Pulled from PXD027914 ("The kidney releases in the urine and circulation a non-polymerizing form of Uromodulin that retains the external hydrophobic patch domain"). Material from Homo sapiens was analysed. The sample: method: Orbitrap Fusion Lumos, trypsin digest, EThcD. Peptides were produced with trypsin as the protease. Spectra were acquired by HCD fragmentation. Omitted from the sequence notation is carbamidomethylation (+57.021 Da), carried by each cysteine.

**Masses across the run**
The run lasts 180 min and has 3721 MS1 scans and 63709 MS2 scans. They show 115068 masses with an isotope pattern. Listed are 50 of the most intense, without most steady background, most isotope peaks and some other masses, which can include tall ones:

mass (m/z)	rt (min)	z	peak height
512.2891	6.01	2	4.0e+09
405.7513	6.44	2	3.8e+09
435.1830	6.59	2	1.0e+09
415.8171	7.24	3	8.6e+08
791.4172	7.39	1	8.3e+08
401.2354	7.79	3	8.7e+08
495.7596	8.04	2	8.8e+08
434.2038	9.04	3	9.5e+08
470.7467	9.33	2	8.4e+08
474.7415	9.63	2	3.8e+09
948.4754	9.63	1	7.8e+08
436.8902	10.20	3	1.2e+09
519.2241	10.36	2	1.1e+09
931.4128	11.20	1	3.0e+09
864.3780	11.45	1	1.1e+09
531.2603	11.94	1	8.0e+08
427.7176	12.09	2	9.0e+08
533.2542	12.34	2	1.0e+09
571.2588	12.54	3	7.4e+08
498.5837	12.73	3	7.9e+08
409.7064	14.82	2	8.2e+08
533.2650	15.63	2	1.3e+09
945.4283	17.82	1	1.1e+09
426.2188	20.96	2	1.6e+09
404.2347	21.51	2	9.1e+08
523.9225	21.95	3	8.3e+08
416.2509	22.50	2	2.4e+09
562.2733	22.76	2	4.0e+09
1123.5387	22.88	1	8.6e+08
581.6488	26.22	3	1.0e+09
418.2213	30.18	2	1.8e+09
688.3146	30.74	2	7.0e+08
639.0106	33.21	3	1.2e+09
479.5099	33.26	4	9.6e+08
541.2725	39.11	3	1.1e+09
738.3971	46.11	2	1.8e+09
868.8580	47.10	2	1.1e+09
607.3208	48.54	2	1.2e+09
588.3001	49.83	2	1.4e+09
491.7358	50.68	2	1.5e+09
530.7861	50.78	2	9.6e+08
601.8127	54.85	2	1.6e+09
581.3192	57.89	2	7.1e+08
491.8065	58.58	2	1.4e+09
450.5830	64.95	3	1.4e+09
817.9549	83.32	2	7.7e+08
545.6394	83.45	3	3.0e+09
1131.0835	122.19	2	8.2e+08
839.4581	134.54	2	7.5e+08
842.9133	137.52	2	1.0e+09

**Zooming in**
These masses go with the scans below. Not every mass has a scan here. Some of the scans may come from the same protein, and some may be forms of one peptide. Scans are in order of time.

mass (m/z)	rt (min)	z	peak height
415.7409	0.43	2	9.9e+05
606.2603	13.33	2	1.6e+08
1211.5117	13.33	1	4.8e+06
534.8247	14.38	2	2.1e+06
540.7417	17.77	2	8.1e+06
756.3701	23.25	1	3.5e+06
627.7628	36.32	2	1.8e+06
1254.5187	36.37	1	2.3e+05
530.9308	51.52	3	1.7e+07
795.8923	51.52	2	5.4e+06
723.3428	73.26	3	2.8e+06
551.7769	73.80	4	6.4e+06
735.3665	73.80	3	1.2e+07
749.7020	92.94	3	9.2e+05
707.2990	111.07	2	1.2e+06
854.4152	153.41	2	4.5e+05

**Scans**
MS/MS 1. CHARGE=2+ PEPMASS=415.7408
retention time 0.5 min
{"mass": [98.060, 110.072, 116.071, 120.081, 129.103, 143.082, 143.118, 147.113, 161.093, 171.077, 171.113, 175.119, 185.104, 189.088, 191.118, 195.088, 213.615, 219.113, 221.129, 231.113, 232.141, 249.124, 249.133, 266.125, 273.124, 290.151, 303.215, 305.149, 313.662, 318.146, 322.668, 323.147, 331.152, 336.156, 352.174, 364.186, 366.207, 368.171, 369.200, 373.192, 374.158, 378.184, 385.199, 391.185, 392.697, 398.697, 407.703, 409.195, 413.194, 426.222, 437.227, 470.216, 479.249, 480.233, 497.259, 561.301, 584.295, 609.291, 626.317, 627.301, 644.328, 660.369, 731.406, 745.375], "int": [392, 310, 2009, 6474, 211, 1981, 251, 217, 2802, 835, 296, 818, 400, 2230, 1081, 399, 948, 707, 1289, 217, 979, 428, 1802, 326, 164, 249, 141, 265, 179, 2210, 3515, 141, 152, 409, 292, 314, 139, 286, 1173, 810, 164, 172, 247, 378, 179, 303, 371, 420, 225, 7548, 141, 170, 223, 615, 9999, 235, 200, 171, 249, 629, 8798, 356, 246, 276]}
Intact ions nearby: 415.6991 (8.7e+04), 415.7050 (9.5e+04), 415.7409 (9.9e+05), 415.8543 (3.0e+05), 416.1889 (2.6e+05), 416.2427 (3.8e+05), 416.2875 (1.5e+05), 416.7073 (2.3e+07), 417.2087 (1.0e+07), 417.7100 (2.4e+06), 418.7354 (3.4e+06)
Best match: VAVEERK
Assignment confidence: 60%
Other contenders: another sequence or form (prob. 40%)
Interpreted peaks: {"y5": 660.37, "b2": 171.11, "a2": 143.12, "y6": 731.41, "y4": 561.30, "y1": 147.11, "y1-H2O": 129.10, "y2": 303.22, "y6++": 366.21}

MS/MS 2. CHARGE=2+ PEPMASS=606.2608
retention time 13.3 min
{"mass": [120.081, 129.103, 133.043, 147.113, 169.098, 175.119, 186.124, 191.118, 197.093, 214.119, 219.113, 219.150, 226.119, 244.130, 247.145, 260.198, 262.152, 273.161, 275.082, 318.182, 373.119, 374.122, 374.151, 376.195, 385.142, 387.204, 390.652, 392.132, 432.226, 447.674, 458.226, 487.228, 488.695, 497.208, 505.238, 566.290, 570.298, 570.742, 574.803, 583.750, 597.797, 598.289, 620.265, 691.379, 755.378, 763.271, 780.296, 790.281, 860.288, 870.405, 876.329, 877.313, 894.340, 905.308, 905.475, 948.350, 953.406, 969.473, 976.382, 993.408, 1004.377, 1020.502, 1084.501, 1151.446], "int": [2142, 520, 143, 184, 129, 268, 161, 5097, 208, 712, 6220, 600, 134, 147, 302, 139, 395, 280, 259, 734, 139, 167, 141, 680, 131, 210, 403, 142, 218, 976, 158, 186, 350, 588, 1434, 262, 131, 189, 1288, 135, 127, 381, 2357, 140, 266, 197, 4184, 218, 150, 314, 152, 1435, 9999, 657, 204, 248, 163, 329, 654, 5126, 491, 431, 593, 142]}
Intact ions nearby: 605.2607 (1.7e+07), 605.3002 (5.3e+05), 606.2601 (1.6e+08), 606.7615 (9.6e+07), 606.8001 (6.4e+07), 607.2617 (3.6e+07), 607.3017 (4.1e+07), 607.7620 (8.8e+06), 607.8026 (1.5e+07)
Best match: AFVNCDENSR
Assignment confidence: 99%
Interpreted peaks: {"y7": 894.34, "b2": 219.11, "y8": 993.41, "a2": 191.12, "y6": 780.30, "y5": 620.27, "F immonium": 120.08, "y7-NH3": 877.31, "y4": 505.24, "y7++": 447.67, "b3": 318.18, "int. VN": 214.12, "y3": 376.20, "y8-NH3": 976.38, "int. FV-CO": 219.15, "y8++": 497.21, "y6++": 390.65, "y2": 262.15, "y8-NH3++": 488.70, "int. FV": 247.15, "y1": 175.12, "int. NC": 275.08, "b4": 432.23, "y6-NH3": 763.27, "y9++": 570.74, "y4-H2O": 487.23, "int. VN-CO": 186.12, "y7-H2O": 876.33, "C(cam) immonium": 133.04, "int. VNC": 374.15}
Probably mixed in: KDVDNAYM(+15.99)IK, charge 2, m/z 606.80; its peaks: y1 147.11, b2 244.13, y2 260.20, b4 458.23, y4 570.30, y6 755.38, y7 870.41, b8 953.41, y8 969.47, y9 1084.50

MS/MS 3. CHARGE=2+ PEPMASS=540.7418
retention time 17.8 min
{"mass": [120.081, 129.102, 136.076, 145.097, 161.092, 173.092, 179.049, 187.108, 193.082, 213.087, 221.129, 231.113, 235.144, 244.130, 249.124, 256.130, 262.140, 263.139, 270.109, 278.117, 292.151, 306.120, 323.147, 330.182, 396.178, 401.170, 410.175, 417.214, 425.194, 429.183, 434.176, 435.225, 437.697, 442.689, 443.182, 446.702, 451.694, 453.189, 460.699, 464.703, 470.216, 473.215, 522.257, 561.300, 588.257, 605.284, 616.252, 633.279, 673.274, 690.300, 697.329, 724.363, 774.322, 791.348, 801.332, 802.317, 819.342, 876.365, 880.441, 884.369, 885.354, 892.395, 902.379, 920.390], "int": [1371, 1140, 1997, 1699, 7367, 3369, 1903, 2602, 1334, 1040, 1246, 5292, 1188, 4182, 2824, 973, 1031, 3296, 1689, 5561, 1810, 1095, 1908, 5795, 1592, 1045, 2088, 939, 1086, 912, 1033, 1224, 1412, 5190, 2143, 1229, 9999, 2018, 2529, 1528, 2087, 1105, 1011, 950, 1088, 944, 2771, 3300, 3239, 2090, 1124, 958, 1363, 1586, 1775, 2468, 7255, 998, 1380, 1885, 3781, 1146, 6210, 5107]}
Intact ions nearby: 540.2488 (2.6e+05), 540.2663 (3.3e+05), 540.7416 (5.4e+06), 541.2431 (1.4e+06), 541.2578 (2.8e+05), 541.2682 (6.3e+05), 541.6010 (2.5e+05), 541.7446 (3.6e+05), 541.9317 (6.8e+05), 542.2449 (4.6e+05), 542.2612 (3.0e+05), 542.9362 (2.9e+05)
Best match: QGHFYGETAA
Assignment confidence: 99%
Interpreted peaks: {"b8-H2O++": 451.69, "y2": 161.09, "b7": 819.34, "b8-H2O": 902.38, "b8": 920.39, "y3-H2O": 244.13, "int. TA": 173.09, "b5": 633.28, "b6-NH3": 673.27, "b5-NH3": 616.25, "b8++": 460.70, "b7-NH3": 802.32, "b6": 690.30, "b7++": 410.18, "b4": 470.22, "b4-NH3": 453.19, "Y immonium": 136.08, "b3": 323.15, "b7-H2O": 801.33, "int. TA-CO": 145.10, "a7": 791.35, "F immonium": 120.08, "a8": 892.40, "b3-NH3": 306.12, "b7-H2O++": 401.17, "y3": 262.14, "a5": 605.28}

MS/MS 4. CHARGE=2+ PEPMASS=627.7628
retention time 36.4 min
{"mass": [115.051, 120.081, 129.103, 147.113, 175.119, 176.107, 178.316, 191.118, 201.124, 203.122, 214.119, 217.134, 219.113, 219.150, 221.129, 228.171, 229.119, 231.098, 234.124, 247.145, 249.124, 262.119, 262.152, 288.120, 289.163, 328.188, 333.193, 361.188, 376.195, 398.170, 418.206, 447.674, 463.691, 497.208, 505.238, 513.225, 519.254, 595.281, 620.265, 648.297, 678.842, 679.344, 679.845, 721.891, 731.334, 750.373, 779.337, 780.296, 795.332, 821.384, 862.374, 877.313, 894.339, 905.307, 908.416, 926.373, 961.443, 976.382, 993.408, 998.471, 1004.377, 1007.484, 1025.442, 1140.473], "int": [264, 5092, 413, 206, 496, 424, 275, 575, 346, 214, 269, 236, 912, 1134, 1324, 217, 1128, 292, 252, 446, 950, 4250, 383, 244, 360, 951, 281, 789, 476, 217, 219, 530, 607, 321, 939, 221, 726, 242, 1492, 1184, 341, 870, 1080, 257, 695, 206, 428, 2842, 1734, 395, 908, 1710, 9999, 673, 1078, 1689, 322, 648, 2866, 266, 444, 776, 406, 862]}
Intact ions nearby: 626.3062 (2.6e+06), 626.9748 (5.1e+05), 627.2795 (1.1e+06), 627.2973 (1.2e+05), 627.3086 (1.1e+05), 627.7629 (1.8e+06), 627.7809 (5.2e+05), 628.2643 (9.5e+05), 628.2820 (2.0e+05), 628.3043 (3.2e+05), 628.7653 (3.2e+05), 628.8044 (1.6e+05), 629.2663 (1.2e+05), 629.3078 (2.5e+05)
Relative to scan 2, this peptide measures about 43.00 Da heavier. Shared peaks include scan 2's y3, y4, y5, y6, y7, y7++, y8 and y8++. Shifted by that mass: scan 2's b2 to 262.12, b3 to 361.19.
Best match: (+43.01)-AFVNCDENSR
Assignment confidence: 85%
Other contenders: another sequence or form (prob. 15%)
Interpreted peaks: {"y7": 894.34, "F immonium": 120.08, "b2": 262.12, "y8": 993.41, "y6": 780.30, "y7-NH3": 877.31, "y5": 620.27, "int. FV-CO": 219.15, "y4": 505.24, "y9": 1140.47, "b3": 361.19, "y8-NH3": 976.38, "y7++": 447.67, "y1": 175.12, "y3": 376.20, "int. FV": 247.15, "y2": 262.15, "y8++": 497.21, "a3": 333.19, "int. VN": 214.12, "b1": 115.05, "a2": 234.12}

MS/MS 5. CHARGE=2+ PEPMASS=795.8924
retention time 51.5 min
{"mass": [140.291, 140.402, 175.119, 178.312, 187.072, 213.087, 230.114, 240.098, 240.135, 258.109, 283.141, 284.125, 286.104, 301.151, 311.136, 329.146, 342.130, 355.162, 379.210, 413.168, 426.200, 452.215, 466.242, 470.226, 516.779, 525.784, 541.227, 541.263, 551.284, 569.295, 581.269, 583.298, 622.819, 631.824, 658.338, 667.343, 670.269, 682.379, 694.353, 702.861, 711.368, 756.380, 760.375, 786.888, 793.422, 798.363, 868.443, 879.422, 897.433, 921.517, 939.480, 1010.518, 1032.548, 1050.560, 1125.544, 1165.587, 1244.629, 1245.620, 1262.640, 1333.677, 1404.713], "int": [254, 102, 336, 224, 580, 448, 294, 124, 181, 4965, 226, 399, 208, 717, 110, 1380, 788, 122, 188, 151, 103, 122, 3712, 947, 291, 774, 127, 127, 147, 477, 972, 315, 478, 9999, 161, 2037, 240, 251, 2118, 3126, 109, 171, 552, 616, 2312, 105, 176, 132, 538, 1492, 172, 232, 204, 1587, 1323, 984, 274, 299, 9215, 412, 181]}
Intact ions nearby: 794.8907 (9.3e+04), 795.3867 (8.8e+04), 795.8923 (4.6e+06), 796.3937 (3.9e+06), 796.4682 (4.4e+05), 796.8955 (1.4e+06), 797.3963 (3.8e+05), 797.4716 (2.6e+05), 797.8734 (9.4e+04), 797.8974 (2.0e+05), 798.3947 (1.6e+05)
Best match: ADAAPDEKVLDSGFR
Assignment confidence: 99%
Interpreted peaks: {"y11++": 631.82, "y11": 1262.64, "b3": 258.11, "y4": 466.24, "y13++": 702.86, "y7": 793.42, "y6": 694.35, "y12++": 667.34, "y9": 1050.56, "y8": 921.52, "b4": 329.15, "b11": 1125.54, "y10": 1165.59, "y5": 581.27, "int. PDEK": 470.23, "int. PDE": 342.13, "y9++": 525.78, "a4": 301.15, "precursor-H2O++": 786.89, "b2": 187.07, "y14++": 760.38, "b9": 897.43, "y11-H2O++": 622.82, "int. PDEKV": 569.30, "int. PD": 213.09, "y12": 1333.68, "int. APD": 284.13, "y1": 175.12, "y10++": 583.30, "y11-NH3": 1245.62, "a3": 230.11, "y9-H2O++": 516.78, "y11-H2O": 1244.63, "int. PDEKVL": 682.38, "b7": 670.27, "b10": 1010.52, "y9-H2O": 1032.55, "y3": 379.21, "y13": 1404.71, "int. AAP": 240.14, "y12-H2O++": 658.34, "int. APDE": 413.17, "b9-H2O": 879.42, "b6": 541.23, "b3-H2O": 240.10, "int. DAAP": 355.16, "b4-H2O": 311.14, "b8": 798.36, "b5": 426.20}

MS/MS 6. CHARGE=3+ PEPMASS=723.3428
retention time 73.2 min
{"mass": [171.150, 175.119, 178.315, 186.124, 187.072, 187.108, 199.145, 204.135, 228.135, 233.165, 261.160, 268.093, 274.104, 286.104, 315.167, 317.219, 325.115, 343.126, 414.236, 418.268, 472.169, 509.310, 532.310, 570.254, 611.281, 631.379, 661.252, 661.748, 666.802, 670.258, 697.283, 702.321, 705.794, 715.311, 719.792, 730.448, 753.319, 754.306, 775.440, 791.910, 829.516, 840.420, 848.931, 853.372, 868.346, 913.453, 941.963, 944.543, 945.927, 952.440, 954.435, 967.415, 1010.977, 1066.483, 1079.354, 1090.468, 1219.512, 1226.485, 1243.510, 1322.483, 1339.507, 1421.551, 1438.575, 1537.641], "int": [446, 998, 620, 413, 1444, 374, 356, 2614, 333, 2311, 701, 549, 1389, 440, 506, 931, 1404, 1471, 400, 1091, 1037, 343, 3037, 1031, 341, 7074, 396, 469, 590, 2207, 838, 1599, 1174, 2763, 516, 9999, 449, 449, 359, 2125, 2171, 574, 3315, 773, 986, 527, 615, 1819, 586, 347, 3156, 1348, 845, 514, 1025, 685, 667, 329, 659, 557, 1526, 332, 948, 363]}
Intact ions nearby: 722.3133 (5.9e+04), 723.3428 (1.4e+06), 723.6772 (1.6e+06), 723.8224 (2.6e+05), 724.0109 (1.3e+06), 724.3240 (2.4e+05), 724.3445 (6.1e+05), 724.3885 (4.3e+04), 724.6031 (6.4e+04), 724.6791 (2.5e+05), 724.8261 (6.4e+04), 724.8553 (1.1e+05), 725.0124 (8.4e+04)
Best match: none found

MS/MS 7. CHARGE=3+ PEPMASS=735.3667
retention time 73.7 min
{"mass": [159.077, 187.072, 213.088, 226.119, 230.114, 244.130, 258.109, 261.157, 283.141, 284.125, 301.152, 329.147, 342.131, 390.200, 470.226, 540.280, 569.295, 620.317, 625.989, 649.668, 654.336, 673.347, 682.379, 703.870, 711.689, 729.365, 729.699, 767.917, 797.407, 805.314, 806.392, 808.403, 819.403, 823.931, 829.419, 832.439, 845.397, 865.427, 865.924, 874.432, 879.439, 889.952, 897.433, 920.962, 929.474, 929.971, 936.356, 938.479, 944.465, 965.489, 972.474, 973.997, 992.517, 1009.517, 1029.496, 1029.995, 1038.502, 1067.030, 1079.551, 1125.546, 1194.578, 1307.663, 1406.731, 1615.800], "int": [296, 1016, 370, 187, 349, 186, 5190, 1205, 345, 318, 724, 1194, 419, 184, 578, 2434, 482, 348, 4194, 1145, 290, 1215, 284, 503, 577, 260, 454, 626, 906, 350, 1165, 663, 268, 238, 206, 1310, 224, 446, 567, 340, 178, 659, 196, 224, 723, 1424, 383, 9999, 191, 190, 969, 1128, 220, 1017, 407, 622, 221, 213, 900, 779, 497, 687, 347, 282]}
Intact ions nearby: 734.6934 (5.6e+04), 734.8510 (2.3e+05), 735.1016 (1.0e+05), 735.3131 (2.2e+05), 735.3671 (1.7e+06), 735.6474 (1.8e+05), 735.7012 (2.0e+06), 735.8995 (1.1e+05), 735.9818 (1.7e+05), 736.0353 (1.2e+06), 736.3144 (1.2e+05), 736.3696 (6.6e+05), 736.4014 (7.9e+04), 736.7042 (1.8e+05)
Against scan 5, the neutral mass is about 613.31 Da heavier. Recurring here: that scan's b2, b3, b4, b9 and b11. Moved by the same mass: scan 5's y3 to 992.52 (y8 here), y4 to 1079.55 (y9 here), y5 to 1194.58 (y10 here), y6 to 1307.66 (y11 here), y7 to 1406.73 (y12 here).
Best match: ADAAPDEKVLDSGFREIENK
Assignment confidence: 99%
Interpreted peaks: {"y16++": 938.48, "b3": 258.11, "y9++": 540.28, "y16-NH3++": 929.97, "y14++": 832.44, "y18+++": 673.35, "y2": 261.16, "b4": 329.15, "y17+++": 649.67, "y17++": 974.00, "y18++": 1009.52, "b2": 187.07, "b18++": 972.47, "y9": 1079.55, "b11": 1125.55, "a4": 301.15, "y16-H2O++": 929.47, "y11": 1307.66, "y15++": 889.95, "y13++": 767.92, "b19++ isotope": 1030.00, "int. PDEK": 470.23, "y19+++": 711.69, "y12++": 703.87, "y10": 1194.58, "int. PDEKV": 569.30, "precursor-NH3+++": 729.70, "int. PDE": 342.13, "b19++": 1029.50, "int. PD": 213.09, "a3": 230.11, "y12": 1406.73, "int. APD": 284.13, "a2": 159.08, "y11++": 654.34, "int. PDEKVL": 682.38, "precursor-H2O+++": 729.37, "y14-NH3++": 823.93, "y8": 992.52, "y19++": 1067.03, "b9": 897.43, "y17-NH3++": 965.49, "y2-NH3": 244.13, "y3": 390.20}

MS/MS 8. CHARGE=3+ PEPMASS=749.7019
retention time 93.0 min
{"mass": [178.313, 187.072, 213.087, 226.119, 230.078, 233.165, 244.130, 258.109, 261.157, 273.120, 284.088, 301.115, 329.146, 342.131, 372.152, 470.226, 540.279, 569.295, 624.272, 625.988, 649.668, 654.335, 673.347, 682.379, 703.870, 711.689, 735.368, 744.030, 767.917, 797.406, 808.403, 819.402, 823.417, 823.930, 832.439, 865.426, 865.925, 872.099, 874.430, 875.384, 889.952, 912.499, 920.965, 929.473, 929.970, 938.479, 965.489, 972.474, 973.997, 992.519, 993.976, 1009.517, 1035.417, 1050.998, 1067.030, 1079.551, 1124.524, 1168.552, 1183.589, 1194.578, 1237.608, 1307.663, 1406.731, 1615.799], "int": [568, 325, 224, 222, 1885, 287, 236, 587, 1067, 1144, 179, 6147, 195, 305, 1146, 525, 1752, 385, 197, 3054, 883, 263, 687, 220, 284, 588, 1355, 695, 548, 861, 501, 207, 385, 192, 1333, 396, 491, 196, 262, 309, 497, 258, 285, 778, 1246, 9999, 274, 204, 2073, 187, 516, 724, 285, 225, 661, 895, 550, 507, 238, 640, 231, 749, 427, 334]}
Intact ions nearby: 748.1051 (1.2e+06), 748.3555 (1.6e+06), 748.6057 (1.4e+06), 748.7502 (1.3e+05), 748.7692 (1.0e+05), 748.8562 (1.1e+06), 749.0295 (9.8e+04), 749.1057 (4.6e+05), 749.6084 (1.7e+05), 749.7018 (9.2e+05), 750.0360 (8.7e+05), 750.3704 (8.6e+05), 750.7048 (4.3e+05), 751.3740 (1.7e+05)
Against scan 7, the neutral mass is about 43.01 Da heavier. Shared peaks include scan 7's y15++, y16++, y17++, y17+++, y18++, y18+++, y19++ and y19+++. Shifted by that mass, divided by the ion's charge: that scan's b2 to 230.08, b3 to 301.12, b4 to 372.15, b11 to 1168.55, b18++ to 993.98.
Best match: (+43.01)-ADAAPDEKVLDSGFREIENK
Assignment confidence: 85%
Other contenders: another sequence or form (prob. 15%)
Interpreted peaks: {"y16++": 938.48, "b3": 301.12, "y17++": 974.00, "b2": 230.08, "y9++": 540.28, "y14++": 832.44, "y16-NH3++": 929.97, "b4": 372.15, "a3": 273.12, "y2": 261.16, "y9": 1079.55, "y17+++": 649.67, "y16-H2O++": 929.47, "y11": 1307.66, "y18++": 1009.52, "precursor-NH3+++": 744.03, "y18+++": 673.35, "y19++": 1067.03, "y10": 1194.58, "y19+++": 711.69, "int. DAA": 258.11, "y13++": 767.92, "int. PDEK": 470.23, "b18++": 993.98, "b11": 1168.55, "y15++": 889.95, "y12": 1406.73, "int. PDEKV": 569.30, "int. DA": 187.07, "int. PDE": 342.13, "y12++": 703.87, "y17-NH3++": 965.49, "y11++": 654.34, "y2-NH3": 244.13, "b19++": 1051.00, "int. PD": 213.09, "int. PDEKVL": 682.38, "y14-NH3++": 823.93, "y8": 992.52}

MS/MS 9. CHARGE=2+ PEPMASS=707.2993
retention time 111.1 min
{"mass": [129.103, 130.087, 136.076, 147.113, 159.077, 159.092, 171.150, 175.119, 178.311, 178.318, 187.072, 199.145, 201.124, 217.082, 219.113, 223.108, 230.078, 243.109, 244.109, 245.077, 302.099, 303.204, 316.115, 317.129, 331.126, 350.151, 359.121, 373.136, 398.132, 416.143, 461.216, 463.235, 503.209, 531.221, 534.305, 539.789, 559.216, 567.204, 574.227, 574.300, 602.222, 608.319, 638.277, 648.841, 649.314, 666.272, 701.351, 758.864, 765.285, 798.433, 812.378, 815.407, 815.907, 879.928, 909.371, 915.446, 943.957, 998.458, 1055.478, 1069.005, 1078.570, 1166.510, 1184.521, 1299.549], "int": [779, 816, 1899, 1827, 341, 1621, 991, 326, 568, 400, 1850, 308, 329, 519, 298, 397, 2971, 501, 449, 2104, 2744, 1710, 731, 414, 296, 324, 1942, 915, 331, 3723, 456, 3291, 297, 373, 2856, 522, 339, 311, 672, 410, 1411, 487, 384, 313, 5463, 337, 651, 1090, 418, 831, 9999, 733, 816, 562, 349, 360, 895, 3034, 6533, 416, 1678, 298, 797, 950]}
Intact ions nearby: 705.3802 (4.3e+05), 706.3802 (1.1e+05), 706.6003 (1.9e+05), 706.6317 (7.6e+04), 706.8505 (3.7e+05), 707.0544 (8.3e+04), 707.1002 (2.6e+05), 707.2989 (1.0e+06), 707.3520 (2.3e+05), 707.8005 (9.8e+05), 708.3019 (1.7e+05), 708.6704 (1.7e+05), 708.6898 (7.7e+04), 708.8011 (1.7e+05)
Best match: (+43.01)-ADEGWYWCGVK
Assignment confidence: 90%
Interpreted peaks: {"y6": 812.38, "y8": 1055.48, "y5": 649.31, "b4": 416.14, "y4": 463.24, "y7": 998.46, "b2": 230.08, "int. DEG": 302.10, "int. DE": 245.08, "b3": 359.12, "Y immonium": 136.08, "int. EG": 187.07, "y1": 147.11, "y3": 303.20, "W immonium": 159.09, "b5": 602.22, "y10": 1299.55, "y1-NH3": 130.09, "y9": 1184.52, "y1-H2O": 129.10, "a5": 574.23, "int. DE-CO": 217.08, "int. GW": 244.11, "b6": 765.29, "int. CGV": 317.13, "int. EG-CO": 159.08, "b4-H2O": 398.13, "int. WY": 350.15, "int. YWCG": 567.20, "y9-H2O": 1166.51, "int. WCGV": 503.21, "a3": 331.13}

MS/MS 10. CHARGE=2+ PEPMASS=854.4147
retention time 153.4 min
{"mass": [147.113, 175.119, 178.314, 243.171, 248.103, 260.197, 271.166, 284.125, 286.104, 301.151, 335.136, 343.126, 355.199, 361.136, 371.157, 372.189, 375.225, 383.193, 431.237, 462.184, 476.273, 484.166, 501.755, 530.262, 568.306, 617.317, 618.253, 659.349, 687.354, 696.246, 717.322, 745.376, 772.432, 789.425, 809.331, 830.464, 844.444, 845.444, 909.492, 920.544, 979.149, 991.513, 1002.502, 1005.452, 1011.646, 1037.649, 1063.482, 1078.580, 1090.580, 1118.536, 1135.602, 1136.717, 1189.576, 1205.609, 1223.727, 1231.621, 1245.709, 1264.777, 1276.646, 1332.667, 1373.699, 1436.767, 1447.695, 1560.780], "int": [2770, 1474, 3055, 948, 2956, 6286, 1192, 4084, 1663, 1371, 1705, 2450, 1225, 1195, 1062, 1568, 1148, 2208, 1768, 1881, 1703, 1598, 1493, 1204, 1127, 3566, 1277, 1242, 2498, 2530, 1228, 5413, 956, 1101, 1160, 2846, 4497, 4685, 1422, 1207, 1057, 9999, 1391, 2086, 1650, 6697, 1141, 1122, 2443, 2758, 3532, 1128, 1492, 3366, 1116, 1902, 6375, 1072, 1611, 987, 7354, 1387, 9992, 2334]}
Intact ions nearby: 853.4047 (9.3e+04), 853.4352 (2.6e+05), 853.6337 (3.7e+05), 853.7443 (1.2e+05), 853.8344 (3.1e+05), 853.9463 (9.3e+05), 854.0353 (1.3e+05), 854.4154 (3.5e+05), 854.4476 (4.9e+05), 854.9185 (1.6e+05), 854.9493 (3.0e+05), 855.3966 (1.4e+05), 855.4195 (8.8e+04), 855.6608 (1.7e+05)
Best match: (+43.01)-GFSPADVFVQWQQR
Assignment confidence: 85%
Other contenders: another sequence or form (prob. 15%)
Interpreted peaks: {"y7": 991.51, "y11": 1373.70, "y5": 745.38, "y6 isotope": 845.44, "y6": 844.44, "int. PAD": 284.13, "y4": 617.32, "y9": 1205.61, "b2": 248.10, "y11++": 687.35, "y8": 1090.58, "int. PADV": 383.19, "y3": 431.24, "b3": 335.14, "y10": 1276.65, "y1": 175.12, "b6": 618.25, "b7": 717.32, "int. PADVF": 530.26, "int. SPAD": 371.16}

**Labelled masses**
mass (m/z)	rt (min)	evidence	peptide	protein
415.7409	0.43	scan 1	VAVEERK (uncertain)	PIGR, if the peptide is right
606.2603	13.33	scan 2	AFVNCDENSR	PIGR
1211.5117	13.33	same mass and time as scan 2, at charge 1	AFVNCDENSR	PIGR
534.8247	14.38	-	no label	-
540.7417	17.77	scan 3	QGHFYGETAA	PIGR
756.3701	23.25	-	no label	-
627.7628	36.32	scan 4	(+43.01)-AFVNCDENSR	PIGR
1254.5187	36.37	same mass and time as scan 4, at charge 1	(+43.01)-AFVNCDENSR	PIGR
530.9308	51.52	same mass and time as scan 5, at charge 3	ADAAPDEKVLDSGFR	PIGR
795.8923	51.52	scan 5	ADAAPDEKVLDSGFR	PIGR
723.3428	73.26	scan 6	no label	-
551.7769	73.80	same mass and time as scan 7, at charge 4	ADAAPDEKVLDSGFREIENK	PIGR
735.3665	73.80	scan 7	ADAAPDEKVLDSGFREIENK	PIGR
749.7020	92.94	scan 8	(+43.01)-ADAAPDEKVLDSGFREIENK	PIGR
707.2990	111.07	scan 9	(+43.01)-ADEGWYWCGVK	PIGR
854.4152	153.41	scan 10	(+43.01)-GFSPADVFVQWQQR	-

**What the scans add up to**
- Scans 2, 3, 4, 5, 7, 8 and 9: 5 peptides of Polymeric immunoglobulin receptor (PIGR, P01833). These scans cover residues 516-525, 537-557 and 578-597 of its 764 residues. Scan 1 may belong here too.